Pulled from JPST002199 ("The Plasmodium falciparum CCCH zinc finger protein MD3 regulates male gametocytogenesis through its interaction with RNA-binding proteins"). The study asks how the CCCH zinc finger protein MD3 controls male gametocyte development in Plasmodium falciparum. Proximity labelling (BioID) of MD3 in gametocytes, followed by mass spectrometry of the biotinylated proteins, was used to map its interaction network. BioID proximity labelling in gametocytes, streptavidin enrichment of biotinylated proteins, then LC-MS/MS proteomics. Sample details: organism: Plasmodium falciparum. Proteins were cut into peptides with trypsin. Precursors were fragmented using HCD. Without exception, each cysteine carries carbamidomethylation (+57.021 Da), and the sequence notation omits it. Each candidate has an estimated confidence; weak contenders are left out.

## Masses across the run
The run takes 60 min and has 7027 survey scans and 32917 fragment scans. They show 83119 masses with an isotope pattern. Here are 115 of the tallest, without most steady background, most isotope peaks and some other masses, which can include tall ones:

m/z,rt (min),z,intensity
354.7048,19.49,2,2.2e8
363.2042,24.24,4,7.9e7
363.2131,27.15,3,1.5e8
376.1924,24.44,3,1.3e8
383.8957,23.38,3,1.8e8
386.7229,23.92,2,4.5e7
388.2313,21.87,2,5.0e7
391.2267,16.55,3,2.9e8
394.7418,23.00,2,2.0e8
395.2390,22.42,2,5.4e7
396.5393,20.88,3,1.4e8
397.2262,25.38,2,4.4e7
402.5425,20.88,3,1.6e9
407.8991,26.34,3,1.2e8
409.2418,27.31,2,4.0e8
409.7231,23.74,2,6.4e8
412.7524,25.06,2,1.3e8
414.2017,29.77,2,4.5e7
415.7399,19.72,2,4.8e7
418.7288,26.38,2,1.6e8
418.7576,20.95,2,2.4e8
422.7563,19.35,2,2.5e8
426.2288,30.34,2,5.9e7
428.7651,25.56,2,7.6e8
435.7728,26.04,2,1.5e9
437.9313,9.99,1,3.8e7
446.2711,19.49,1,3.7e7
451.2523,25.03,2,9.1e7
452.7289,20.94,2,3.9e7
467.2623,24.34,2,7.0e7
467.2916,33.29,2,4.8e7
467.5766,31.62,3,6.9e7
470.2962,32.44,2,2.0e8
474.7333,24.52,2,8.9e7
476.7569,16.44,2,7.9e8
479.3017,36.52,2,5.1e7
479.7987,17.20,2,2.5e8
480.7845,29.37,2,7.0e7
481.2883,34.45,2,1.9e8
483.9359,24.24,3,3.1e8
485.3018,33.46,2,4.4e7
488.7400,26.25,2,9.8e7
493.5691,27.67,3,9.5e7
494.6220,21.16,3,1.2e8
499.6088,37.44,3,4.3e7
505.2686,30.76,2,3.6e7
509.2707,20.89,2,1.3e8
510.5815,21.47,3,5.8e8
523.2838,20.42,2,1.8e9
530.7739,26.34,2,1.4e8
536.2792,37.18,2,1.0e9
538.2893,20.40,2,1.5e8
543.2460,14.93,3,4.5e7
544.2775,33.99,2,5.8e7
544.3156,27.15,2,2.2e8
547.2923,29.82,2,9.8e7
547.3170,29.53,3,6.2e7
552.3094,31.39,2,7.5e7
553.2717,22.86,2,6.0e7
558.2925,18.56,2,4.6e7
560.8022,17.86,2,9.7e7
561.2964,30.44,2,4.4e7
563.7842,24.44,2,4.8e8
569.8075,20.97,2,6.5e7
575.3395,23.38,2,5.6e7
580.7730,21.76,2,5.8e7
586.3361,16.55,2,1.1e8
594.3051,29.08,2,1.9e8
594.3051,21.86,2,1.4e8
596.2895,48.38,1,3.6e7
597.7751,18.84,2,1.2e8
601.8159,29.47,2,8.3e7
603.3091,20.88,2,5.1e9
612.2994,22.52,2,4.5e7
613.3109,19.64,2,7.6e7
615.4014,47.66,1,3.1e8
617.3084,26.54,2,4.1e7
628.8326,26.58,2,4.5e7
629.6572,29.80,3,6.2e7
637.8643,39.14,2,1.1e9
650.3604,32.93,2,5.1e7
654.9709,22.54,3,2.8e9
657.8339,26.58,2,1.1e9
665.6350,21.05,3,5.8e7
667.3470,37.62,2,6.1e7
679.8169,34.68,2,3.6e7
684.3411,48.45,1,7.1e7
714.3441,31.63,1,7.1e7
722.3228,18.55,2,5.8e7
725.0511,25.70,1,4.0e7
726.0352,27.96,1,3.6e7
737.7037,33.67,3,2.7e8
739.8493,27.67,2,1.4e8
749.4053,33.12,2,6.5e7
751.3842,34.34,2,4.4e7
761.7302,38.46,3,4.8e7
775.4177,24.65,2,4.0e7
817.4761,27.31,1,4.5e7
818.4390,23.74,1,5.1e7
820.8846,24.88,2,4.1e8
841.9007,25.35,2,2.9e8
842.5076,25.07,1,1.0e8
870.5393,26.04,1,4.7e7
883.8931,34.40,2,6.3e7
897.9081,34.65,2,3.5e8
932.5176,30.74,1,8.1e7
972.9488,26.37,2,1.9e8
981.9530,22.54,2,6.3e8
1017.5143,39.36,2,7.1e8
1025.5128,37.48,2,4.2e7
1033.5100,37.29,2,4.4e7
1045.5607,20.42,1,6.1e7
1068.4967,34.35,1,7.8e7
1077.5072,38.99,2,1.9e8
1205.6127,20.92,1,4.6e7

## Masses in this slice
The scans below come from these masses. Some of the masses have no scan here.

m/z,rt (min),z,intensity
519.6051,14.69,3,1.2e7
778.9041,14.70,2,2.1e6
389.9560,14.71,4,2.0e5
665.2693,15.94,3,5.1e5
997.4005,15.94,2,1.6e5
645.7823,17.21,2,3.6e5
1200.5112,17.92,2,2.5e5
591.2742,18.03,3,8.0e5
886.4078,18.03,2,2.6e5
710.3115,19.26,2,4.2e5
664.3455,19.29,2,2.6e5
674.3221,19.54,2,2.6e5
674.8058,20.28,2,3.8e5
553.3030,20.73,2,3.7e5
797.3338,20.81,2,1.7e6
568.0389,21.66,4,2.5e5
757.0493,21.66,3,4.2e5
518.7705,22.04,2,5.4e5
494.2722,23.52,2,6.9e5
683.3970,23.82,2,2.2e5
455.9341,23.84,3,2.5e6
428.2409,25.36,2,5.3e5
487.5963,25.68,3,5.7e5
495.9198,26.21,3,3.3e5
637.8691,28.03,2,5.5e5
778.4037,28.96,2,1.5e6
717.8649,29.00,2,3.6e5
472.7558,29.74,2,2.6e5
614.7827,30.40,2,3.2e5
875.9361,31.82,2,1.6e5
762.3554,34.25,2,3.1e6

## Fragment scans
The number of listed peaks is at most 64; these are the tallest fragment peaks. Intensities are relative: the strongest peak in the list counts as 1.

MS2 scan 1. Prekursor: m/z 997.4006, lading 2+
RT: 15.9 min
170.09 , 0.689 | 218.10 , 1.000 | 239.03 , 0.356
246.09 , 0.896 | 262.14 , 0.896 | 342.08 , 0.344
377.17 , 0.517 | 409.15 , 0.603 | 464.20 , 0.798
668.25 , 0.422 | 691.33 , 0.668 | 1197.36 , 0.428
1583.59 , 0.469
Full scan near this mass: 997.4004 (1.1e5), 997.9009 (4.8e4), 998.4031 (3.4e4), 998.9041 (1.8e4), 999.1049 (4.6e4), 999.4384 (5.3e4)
Interpretation: NMYENNGDNNHNISDDK (fairly high, 90%)
Peaks accounted for: y2 (262.14) | y3 (377.17) | y4 (464.20) | y6 (691.33) | b2 (246.09) | b3 (409.15) | a2 (218.10)

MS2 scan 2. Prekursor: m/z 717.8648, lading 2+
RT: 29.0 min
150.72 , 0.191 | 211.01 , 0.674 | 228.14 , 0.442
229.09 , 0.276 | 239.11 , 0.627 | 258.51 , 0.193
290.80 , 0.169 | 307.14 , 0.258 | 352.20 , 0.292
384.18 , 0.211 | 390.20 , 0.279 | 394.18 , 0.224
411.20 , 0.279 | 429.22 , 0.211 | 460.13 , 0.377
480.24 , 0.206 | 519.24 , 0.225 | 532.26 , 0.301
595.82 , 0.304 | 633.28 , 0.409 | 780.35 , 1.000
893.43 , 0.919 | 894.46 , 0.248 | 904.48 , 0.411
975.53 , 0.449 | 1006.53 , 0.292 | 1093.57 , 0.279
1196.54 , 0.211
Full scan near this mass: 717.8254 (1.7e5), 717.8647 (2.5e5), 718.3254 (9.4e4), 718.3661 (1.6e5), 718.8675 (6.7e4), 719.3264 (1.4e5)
Interpretation: INNSLIFNENEK (high, 99%)
Peaks accounted for: y3 (390.20) | y4 (519.24) | y5 (633.28) | y6 (780.35) | y7 (893.43) | y8 (1006.53) | y9 (1093.57) | b2 (228.14) | b4-H2O (411.20) | int NN (229.09)

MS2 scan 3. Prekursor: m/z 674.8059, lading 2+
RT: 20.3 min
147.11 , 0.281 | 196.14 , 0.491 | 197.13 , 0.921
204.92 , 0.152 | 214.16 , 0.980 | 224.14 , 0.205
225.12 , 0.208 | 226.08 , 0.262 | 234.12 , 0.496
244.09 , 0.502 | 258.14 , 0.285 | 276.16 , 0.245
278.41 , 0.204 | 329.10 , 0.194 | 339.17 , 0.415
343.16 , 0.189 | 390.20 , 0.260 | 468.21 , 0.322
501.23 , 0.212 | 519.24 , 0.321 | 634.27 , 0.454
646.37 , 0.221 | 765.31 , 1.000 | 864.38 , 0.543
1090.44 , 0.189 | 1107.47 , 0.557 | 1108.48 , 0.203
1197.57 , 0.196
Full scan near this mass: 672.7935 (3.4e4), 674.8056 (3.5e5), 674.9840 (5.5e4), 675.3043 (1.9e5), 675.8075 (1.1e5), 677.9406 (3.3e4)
Interpretation: QINEVMDENEK (high, 99%)
Peaks accounted for: y1 (147.11) | y2 (276.16) | y3 (390.20) | y4 (519.24) | y5 (634.27) | y6 (765.31) | y7 (864.38) | y9 (1107.47) | y2-H2O (258.14) | y4-H2O (501.23) | y9-NH3 (1090.44) | b2-H2O (224.14) | b2-NH3 (225.12) | b3-NH3 (339.17) | b4-NH3 (468.21) | a2 (214.16) | int NE-H2O (226.08) | int NE (244.09)

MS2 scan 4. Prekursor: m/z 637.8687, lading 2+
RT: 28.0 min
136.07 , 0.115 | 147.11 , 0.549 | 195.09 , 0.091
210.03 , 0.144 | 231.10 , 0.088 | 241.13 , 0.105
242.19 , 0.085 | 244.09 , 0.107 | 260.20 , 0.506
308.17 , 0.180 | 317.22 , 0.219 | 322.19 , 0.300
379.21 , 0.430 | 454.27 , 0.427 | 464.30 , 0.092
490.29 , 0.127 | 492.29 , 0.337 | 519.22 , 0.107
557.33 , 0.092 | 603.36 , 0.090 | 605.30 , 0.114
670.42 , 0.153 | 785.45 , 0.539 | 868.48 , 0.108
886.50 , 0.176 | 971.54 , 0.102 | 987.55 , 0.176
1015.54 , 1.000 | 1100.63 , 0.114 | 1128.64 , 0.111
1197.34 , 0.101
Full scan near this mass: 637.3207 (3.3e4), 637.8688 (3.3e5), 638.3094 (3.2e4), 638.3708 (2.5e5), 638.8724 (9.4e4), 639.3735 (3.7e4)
Interpretation: TRVSLIDTEIK (high, 99%)
Peaks accounted for: y1 (147.11) | y2 (260.20) | y4 (490.29) | y5 (605.30) | b5 (557.33) | b6 (670.42) | b7 (785.45) | b8 (886.50) | b9 (1015.54) | b10 (1128.64) | b2-NH3 (241.13) | b8-H2O (868.48) | a9 (987.55) | a10 (1100.63) | int TE (231.10)

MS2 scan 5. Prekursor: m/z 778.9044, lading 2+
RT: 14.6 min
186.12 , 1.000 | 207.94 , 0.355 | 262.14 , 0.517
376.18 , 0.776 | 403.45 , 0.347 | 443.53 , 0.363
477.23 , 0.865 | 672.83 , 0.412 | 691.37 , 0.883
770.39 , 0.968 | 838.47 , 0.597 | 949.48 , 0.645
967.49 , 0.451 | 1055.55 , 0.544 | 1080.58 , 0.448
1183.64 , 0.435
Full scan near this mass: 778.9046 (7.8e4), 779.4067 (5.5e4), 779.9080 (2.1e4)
Interpretation: STGKQNHITITNDK (fairly high, 90%)
Peaks accounted for: y2 (262.14) | y3 (376.18) | y4 (477.23) | y6 (691.37) | y9 (1055.55) | b9 (967.49) | b10 (1080.58) | b9-H2O (949.48) | prec-NH3^2+ (770.39) | int GK (186.12)

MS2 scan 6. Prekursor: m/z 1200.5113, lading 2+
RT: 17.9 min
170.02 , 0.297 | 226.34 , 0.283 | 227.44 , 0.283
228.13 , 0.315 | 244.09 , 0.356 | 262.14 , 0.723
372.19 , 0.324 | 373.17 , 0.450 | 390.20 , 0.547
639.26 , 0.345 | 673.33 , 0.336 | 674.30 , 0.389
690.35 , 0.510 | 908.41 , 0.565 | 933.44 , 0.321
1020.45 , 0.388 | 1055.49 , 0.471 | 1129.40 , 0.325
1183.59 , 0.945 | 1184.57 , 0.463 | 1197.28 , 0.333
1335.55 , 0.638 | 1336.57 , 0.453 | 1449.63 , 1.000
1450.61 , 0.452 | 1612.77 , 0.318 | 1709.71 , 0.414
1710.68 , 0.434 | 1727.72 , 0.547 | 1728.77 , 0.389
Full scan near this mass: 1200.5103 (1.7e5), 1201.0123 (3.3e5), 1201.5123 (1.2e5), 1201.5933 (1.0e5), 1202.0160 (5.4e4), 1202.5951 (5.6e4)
Interpretation: TSEENINYNSNNSNENSVQDK (fairly high, 90%)
Peaks accounted for: y2 (262.14) | y3 (390.20) | y6 (690.35) | y8 (933.44) | y9 (1020.45) | y12 (1335.55) | y13 (1449.63) | b6 (674.30) | b15 (1710.68) | y3-H2O (372.19) | y3-NH3 (373.17) | y15-NH3 (1709.71) | int NI (228.13) | int EN (244.09)

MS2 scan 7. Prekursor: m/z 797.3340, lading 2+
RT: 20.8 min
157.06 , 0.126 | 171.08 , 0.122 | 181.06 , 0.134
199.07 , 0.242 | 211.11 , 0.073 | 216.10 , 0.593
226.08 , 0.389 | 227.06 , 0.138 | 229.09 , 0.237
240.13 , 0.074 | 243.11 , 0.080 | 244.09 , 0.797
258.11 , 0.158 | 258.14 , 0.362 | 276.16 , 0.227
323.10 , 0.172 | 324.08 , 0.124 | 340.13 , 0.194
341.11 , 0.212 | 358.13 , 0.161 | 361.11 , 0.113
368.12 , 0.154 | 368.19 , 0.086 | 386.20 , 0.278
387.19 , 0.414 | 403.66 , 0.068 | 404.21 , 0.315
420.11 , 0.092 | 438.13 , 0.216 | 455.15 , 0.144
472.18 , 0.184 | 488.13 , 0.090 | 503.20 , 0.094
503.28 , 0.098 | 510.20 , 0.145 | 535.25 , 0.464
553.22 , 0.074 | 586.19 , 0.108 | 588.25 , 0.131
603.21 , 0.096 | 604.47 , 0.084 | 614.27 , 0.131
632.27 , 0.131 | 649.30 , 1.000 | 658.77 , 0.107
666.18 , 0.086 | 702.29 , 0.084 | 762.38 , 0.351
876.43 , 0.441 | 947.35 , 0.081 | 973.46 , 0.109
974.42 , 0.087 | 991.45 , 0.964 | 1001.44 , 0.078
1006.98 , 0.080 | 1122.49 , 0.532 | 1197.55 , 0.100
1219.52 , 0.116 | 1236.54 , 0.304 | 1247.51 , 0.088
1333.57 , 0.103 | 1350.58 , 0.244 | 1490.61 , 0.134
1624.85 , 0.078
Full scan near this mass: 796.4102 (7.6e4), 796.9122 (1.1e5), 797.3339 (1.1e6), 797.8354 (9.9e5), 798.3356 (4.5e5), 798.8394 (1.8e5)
Interpretation: NENNMDNINMQEK (high, 99%)
Peaks accounted for: y2 (276.16) | y3 (404.21) | y4 (535.25) | y5 (649.30) | y6 (762.38) | y7 (876.43) | y8 (991.45) | y9 (1122.49) | y10 (1236.54) | y11 (1350.58) | b2 (244.09) | b3 (358.13) | b4 (472.18) | b5 (603.21) | y2-H2O (258.14) | y3-H2O (386.20) | y3-NH3 (387.19) | y5-NH3 (632.27) | y8-NH3 (974.42) | y10-NH3 (1219.52) | y11-NH3 (1333.57) | b2-H2O (226.08) | b2-NH3 (227.06) | b3-H2O (340.13) | b3-NH3 (341.11) | b4-NH3 (455.15) | b5-NH3 (586.19) | a2 (216.10) | int NN (229.09) | int QE (258.11)

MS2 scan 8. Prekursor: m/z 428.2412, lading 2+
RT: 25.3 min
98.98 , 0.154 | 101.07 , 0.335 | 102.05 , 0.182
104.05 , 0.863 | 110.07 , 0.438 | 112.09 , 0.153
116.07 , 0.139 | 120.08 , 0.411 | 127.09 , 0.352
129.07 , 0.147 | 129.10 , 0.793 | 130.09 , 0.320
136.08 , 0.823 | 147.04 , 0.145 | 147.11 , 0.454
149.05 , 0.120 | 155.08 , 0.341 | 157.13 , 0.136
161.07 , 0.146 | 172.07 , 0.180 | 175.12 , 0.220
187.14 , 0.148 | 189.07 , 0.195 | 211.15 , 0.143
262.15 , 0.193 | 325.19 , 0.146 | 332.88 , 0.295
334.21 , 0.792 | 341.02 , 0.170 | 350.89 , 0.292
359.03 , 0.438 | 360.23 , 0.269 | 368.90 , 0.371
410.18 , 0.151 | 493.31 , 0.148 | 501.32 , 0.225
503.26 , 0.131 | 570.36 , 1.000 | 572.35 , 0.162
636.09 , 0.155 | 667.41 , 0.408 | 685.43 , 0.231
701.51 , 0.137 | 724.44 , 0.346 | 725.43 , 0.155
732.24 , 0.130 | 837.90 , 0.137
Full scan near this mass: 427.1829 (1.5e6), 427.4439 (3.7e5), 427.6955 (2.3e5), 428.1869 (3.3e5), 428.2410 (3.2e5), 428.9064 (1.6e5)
Interpretation: MGPPINVK (high, 98%)
Peaks accounted for: y1 (147.11) | y3 (360.23) | y5 (570.36) | y6 (667.41) | y6^2+ (334.21) | y7 (724.44) | b2 (189.07) | y1-H2O (129.10) | y1-NH3 (130.09) | a2 (161.07) | int PIN (325.19) | immonium M (104.05)

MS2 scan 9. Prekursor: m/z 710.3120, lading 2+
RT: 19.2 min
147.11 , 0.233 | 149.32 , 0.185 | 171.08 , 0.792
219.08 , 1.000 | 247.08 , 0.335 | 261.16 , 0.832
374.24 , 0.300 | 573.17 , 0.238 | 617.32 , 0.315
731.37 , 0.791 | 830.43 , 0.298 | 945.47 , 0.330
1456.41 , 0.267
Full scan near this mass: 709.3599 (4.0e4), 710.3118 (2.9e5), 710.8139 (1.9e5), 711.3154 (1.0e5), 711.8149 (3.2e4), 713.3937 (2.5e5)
Interpretation: DMNNDVNNEINK (high, 99%)
Peaks accounted for: y1 (147.11) | y2 (261.16) | y3 (374.24) | y5 (617.32) | y6 (731.37) | y7 (830.43) | y8 (945.47) | b2 (247.08) | b5-NH3 (573.17) | a2 (219.08)

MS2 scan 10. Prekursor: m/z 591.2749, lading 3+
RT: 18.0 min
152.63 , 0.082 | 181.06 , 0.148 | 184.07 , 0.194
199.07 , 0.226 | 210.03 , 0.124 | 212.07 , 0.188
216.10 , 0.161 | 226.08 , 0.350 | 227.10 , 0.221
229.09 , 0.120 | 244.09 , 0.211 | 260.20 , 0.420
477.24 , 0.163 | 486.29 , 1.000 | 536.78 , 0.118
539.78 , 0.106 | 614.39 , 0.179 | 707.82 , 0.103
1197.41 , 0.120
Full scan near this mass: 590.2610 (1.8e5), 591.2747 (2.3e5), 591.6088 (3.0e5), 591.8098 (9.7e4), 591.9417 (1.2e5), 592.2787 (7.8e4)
Interpretation: ENNNNNDDEVKPELK (fairly high, 90%)
Peaks accounted for: y2 (260.20) | y4 (486.29) | y5 (614.39) | y9^2+ (536.78) | b2 (244.09) | b2-H2O (226.08) | a2 (216.10) | int PE (227.10) | int NN (229.09)

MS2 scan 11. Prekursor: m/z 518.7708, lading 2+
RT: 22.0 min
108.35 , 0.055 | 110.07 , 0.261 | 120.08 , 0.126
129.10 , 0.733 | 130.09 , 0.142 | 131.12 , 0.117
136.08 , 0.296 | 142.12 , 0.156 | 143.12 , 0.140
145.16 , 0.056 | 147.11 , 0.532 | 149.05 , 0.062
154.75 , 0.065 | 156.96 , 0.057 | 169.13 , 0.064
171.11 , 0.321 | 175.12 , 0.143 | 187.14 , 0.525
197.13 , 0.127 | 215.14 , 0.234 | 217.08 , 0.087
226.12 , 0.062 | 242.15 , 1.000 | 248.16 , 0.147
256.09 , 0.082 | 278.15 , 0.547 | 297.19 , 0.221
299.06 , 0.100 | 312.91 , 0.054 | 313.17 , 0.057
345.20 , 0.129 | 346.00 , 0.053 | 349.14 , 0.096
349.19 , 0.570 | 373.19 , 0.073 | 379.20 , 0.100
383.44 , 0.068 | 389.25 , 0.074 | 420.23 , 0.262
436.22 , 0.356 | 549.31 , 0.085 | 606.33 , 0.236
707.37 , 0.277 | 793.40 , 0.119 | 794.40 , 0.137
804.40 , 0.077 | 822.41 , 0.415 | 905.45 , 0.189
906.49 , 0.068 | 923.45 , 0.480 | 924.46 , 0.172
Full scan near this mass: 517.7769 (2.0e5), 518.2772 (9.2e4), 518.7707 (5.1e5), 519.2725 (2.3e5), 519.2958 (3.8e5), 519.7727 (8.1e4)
Interpretation: ITDTGIGMTK (high, 99%)
Peaks accounted for: y1 (147.11) | y2 (248.16) | y3 (379.20) | y4 (436.22) | y5 (549.31) | y6 (606.33) | y7 (707.37) | y8 (822.41) | y9 (923.45) | b2 (215.14) | y1-H2O (129.10) | y1-NH3 (130.09) | y9-H2O (905.45) | b2-H2O (197.13) | a2 (187.14)

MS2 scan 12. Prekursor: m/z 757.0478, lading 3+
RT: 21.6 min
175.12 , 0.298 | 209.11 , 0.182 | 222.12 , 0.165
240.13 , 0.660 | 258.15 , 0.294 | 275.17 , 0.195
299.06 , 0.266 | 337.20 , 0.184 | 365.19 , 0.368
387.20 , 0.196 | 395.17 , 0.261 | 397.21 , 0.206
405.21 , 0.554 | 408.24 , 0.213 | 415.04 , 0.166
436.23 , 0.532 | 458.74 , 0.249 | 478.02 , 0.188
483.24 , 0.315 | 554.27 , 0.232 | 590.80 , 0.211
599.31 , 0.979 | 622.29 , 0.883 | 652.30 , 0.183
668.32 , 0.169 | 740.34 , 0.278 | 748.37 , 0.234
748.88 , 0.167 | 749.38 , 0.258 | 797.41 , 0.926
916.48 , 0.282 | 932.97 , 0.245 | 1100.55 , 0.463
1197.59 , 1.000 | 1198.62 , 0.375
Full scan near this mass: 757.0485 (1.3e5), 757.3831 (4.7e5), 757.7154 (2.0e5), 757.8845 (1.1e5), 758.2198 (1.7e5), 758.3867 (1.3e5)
Interpretation: EKFPSSPPTTPPSPAKTDEQK (fairly high, 90%)
Peaks accounted for: y2 (275.17) | y6 (748.37) | y8 (916.48) | y8^2+ (458.74) | y10 (1100.55) | y11 (1197.59) | y11^2+ (599.31) | y14^2+ (748.88) | y15^2+ (797.41) | y18^2+ (932.97) | b2 (258.15) | b3 (405.21) | y11-NH3^2+ (590.80) | b2-H2O (240.13) | b3-H2O (387.20) | b13-H2O^2+ (668.32) | y14^2+ 13C (749.38)

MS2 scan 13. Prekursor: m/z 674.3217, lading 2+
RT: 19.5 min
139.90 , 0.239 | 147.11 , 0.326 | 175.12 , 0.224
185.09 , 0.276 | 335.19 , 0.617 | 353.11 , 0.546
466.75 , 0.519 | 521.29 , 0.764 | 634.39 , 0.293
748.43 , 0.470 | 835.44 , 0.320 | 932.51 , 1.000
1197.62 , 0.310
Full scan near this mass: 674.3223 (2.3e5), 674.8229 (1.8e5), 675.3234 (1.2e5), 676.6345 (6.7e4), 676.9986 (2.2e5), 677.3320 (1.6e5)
Interpretation: EGDNPSNISVSTK (high, 99%)
Peaks accounted for: y1 (147.11) | y3 (335.19) | y5 (521.29) | y7 (748.43) | y8 (835.44) | y9 (932.51) | y9^2+ (466.75)

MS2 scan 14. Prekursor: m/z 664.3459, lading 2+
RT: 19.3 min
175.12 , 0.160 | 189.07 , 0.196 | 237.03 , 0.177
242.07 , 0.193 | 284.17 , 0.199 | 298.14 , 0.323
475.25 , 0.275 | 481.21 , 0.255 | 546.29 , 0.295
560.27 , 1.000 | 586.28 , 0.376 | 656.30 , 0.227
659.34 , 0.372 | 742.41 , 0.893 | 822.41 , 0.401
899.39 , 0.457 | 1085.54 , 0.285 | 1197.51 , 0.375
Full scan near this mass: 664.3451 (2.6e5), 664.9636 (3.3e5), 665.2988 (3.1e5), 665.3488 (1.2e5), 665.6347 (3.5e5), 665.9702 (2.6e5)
Interpretation: KNDLDPVAAQEK (fairly high, 90%)
Peaks accounted for: y4 (475.25) | y5 (546.29) | y7 (742.41) | y10 (1085.54) | b5 (586.28)

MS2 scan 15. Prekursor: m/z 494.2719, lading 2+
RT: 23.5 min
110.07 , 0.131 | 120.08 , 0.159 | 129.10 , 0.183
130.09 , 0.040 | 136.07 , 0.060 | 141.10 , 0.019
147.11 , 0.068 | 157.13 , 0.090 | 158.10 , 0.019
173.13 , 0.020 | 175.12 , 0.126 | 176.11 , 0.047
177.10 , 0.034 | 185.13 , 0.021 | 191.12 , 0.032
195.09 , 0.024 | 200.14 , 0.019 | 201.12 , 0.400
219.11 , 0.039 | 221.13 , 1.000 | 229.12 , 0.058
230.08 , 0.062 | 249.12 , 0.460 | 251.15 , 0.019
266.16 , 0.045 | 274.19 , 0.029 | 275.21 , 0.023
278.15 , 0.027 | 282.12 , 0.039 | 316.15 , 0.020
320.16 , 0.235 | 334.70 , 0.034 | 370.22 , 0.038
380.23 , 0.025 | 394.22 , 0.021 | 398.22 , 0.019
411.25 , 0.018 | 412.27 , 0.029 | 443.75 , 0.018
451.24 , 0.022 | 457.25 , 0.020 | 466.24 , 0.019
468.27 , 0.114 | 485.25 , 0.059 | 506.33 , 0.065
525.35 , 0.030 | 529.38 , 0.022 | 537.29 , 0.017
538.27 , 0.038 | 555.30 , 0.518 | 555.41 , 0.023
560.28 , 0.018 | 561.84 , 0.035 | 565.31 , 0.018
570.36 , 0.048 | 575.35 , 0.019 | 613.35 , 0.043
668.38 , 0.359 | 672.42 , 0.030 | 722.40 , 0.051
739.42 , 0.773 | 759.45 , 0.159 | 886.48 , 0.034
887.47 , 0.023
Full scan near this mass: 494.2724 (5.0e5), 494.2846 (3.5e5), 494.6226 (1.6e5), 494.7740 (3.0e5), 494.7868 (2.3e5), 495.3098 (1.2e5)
Interpretation: TFAISGHVR (high, 99%)
Peaks accounted for: y1 (175.12) | y2 (274.19) | y3 (411.25) | y4 (468.27) | y5 (555.30) | y5^2+ (278.15) | y6 (668.38) | y6^2+ (334.70) | y7 (739.42) | y7^2+ (370.22) | y8 (886.48) | y8^2+ (443.75) | b2 (249.12) | b3 (320.16) | y3-NH3 (394.22) | y4-NH3 (451.24) | y5-H2O (537.29) | y5-NH3 (538.27) | y7-NH3 (722.40) | a2 (221.13) | int AI-CO (157.13) | int IS-CO (173.13) | int AI (185.13) | int FA-CO (191.12) | int GH (195.09) | int IS (201.12) | int FA (219.11) | int SGH (282.12) | immonium H (110.07) | immonium F (120.08)

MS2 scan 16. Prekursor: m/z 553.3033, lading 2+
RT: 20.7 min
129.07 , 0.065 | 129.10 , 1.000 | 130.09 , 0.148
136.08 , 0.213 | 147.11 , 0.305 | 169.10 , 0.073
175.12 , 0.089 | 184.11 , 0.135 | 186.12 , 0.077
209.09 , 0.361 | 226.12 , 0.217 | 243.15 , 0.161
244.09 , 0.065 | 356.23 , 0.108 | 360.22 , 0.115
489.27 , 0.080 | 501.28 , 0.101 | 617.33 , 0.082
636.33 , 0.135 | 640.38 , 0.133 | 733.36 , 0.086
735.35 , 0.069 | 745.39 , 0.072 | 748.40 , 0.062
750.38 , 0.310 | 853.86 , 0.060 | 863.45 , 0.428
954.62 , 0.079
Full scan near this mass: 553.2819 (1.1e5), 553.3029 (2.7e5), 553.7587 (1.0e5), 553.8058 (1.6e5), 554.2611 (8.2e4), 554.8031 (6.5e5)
Interpretation: NKINFENVK (high, 99%)
Peaks accounted for: y1 (147.11) | y3 (360.22) | y4 (489.27) | y5 (636.33) | y6 (750.38) | y7 (863.45) | b2 (243.15) | b3 (356.23) | y1-H2O (129.10) | y1-NH3 (130.09) | y6-NH3 (733.36) | b2-NH3 (226.12) | int EN (244.09)

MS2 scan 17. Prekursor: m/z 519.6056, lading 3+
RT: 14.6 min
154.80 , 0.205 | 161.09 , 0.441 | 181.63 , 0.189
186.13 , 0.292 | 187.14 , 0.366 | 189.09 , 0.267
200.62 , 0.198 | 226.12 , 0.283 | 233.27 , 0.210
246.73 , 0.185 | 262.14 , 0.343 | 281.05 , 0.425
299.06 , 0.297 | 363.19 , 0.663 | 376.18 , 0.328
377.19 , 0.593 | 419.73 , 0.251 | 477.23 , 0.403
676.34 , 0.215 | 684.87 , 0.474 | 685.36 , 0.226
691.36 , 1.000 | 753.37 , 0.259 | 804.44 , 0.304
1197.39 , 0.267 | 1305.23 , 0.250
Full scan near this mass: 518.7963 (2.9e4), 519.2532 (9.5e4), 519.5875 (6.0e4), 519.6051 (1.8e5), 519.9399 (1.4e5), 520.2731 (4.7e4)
The same neutral mass as scan 5, at another charge and at about the same time. The peaks in common include scan 5's y2, y3, y4 and y6.
Interpretation: STGKQNHITITNDK (fairly high, 90%)
Peaks accounted for: y2 (262.14) | y3 (376.18) | y4 (477.23) | y6 (691.36) | y7 (804.44) | y12^2+ (684.87) | b2 (189.09) | b7 (753.37) | b7^2+ (377.19) | y12-NH3^2+ (676.34) | a2 (161.09) | int GK (186.13)

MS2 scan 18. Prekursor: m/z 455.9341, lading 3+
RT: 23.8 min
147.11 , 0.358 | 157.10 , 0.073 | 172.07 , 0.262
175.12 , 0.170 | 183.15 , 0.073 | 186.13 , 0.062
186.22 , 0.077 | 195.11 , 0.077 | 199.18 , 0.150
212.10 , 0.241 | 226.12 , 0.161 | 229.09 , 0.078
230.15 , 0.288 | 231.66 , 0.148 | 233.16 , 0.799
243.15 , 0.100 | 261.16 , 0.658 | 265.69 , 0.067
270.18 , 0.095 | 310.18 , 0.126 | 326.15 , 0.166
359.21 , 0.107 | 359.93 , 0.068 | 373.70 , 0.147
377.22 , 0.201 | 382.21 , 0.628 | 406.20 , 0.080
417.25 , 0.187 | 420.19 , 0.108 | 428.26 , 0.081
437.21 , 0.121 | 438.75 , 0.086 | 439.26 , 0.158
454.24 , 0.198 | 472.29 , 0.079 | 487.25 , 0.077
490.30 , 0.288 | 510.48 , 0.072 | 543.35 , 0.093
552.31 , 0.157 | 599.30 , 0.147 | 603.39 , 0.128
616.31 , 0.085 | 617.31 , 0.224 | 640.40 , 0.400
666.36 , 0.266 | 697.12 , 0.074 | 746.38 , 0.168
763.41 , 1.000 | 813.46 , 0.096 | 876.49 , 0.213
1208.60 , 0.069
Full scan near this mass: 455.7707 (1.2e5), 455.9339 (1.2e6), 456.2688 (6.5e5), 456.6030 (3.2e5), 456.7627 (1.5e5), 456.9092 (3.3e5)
Interpretation: TKFLLPNNKYK (high, 99%)
Peaks accounted for: y1 (147.11) | y2 (310.18) | y4 (552.31) | y5 (666.36) | y6 (763.41) | y6^2+ (382.21) | y7 (876.49) | y7^2+ (438.75) | b2 (230.15) | b3 (377.22) | b4 (490.30) | b5 (603.39) | y6-NH3 (746.38) | y6-NH3^2+ (373.70) | b3-H2O (359.21) | b4-H2O (472.29) | int PN (212.10) | int NN (229.09) | int FL-CO (233.16) | int NK (243.15) | int FL (261.16) | int PNN (326.15) | int PNNK (454.24) | int PNNKY (617.31)

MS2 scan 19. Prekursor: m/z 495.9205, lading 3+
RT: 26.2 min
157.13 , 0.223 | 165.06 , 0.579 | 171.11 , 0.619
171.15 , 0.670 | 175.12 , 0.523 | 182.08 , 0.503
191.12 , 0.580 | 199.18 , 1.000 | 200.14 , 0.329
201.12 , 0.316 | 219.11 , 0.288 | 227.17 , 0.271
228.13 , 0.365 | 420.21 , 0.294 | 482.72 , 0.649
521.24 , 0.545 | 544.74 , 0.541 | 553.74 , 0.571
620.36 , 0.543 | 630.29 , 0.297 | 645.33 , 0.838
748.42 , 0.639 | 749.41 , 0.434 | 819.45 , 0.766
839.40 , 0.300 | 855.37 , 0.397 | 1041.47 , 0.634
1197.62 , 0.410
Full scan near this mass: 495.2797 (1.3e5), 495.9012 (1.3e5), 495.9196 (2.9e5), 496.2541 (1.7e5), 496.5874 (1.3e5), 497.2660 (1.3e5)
Interpretation: ILAFSDGHNEINR (fairly high, 90%)
Peaks accounted for: y1 (175.12) | y5 (645.33) | y7 (839.40) | y7^2+ (420.21) | y9 (1041.47) | y9^2+ (521.24) | y11^2+ (630.29) | b2 (227.17) | a2 (199.18)

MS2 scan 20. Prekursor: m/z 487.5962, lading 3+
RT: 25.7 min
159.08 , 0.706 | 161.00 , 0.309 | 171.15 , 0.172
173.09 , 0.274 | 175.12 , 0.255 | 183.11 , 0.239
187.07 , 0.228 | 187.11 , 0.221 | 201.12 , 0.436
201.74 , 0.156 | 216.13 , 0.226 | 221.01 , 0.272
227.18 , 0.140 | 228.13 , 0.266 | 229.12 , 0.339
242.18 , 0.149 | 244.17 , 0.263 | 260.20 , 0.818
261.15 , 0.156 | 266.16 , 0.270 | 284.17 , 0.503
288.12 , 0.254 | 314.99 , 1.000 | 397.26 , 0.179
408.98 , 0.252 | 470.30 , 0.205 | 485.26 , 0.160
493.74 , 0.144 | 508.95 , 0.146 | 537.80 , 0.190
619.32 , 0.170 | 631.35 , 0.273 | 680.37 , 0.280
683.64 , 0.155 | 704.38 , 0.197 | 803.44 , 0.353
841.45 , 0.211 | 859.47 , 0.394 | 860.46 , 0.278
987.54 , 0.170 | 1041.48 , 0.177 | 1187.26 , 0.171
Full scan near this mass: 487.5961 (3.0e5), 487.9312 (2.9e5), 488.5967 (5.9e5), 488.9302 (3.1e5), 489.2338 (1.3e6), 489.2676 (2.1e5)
Interpretation: TGEVSKDISFLHK (high, 99%)
Peaks accounted for: y2 (284.17) | y3 (397.26) | y5 (631.35) | y7 (859.47) | y8 (987.54) | y9^2+ (537.80) | y12^2+ (680.37) | b2 (159.08) | b3 (288.12) | y2-H2O (266.16) | y7-H2O (841.45)

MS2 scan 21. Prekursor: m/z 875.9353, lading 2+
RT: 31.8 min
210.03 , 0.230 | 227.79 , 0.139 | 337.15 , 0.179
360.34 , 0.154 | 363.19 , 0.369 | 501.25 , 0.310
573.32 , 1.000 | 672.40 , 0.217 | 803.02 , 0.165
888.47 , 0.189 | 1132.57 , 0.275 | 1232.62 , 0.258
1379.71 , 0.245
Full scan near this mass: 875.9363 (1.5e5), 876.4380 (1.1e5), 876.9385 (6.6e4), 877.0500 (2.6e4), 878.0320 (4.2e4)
Interpretation: ENKFTGWTDVPLSEK (fairly high, 90%)
Peaks accounted for: y3 (363.19) | y5 (573.32) | y6 (672.40) | y8 (888.47) | y11 (1232.62) | y12 (1379.71) | b4-H2O (501.25)

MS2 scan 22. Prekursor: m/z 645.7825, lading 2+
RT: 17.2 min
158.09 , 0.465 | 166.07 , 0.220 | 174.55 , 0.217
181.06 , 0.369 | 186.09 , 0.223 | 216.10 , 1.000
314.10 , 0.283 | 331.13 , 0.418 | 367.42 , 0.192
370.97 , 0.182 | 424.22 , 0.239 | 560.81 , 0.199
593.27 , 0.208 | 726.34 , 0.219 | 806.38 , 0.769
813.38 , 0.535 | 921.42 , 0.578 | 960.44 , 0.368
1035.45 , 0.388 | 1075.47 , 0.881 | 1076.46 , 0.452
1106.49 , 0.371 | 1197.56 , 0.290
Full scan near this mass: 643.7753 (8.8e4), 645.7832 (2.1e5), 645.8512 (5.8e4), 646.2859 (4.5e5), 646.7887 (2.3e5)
Interpretation: SQDFSSNTNYK (high, 99%)
Peaks accounted for: y3 (424.22) | y6 (726.34) | y7 (813.38) | y8 (960.44) | y9 (1075.47) | b2 (216.10) | b3 (331.13) | y10-H2O^2+ (593.27) | b3-NH3 (314.10)

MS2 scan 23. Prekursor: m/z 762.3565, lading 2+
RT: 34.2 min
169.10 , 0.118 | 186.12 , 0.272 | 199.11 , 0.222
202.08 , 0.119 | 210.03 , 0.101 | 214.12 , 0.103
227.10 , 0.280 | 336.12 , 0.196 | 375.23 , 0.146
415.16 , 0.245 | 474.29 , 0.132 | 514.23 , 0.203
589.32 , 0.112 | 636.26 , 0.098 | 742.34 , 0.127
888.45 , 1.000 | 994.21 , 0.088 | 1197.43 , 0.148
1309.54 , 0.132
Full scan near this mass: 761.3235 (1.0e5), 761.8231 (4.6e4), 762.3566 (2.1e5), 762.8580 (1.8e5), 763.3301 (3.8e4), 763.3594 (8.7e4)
Interpretation: DGYSNVPAMDVLDK (fairly high, 90%)
Peaks accounted for: y3 (375.23) | y4 (474.29) | y5 (589.32) | y8 (888.45) | b3 (336.12) | b6 (636.26) | int PA (169.10) | int NV-CO (186.12) | int SN (202.08) | int NV (214.12) | int PAMD (415.16) | int PAMDV (514.23)

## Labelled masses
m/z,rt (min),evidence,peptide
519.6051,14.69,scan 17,STGKQNHITITNDK
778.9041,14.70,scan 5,STGKQNHITITNDK
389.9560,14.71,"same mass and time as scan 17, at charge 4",STGKQNHITITNDK
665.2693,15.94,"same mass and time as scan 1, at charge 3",NMYENNGDNNHNISDDK
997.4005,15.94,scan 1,NMYENNGDNNHNISDDK
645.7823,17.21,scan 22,SQDFSSNTNYK
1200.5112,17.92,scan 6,TSEENINYNSNNSNENSVQDK
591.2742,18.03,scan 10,ENNNNNDDEVKPELK
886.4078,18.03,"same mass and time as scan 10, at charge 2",ENNNNNDDEVKPELK
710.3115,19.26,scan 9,DMNNDVNNEINK
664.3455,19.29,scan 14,KNDLDPVAAQEK
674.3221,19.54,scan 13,EGDNPSNISVSTK
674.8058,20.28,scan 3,QINEVMDENEK
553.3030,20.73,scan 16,NKINFENVK
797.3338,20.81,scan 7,NENNMDNINMQEK
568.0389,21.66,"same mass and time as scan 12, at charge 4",EKFPSSPPTTPPSPAKTDEQK
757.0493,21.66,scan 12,EKFPSSPPTTPPSPAKTDEQK
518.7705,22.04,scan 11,ITDTGIGMTK
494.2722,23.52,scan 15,TFAISGHVR
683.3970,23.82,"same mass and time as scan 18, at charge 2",TKFLLPNNKYK
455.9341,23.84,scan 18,TKFLLPNNKYK
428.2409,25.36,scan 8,MGPPINVK
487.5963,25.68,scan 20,TGEVSKDISFLHK
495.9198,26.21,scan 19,ILAFSDGHNEINR
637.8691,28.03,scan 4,TRVSLIDTEIK
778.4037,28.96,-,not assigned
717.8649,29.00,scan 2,INNSLIFNENEK
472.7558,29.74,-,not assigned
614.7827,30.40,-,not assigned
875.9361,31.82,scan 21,ENKFTGWTDVPLSEK
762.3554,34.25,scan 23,DGYSNVPAMDVLDK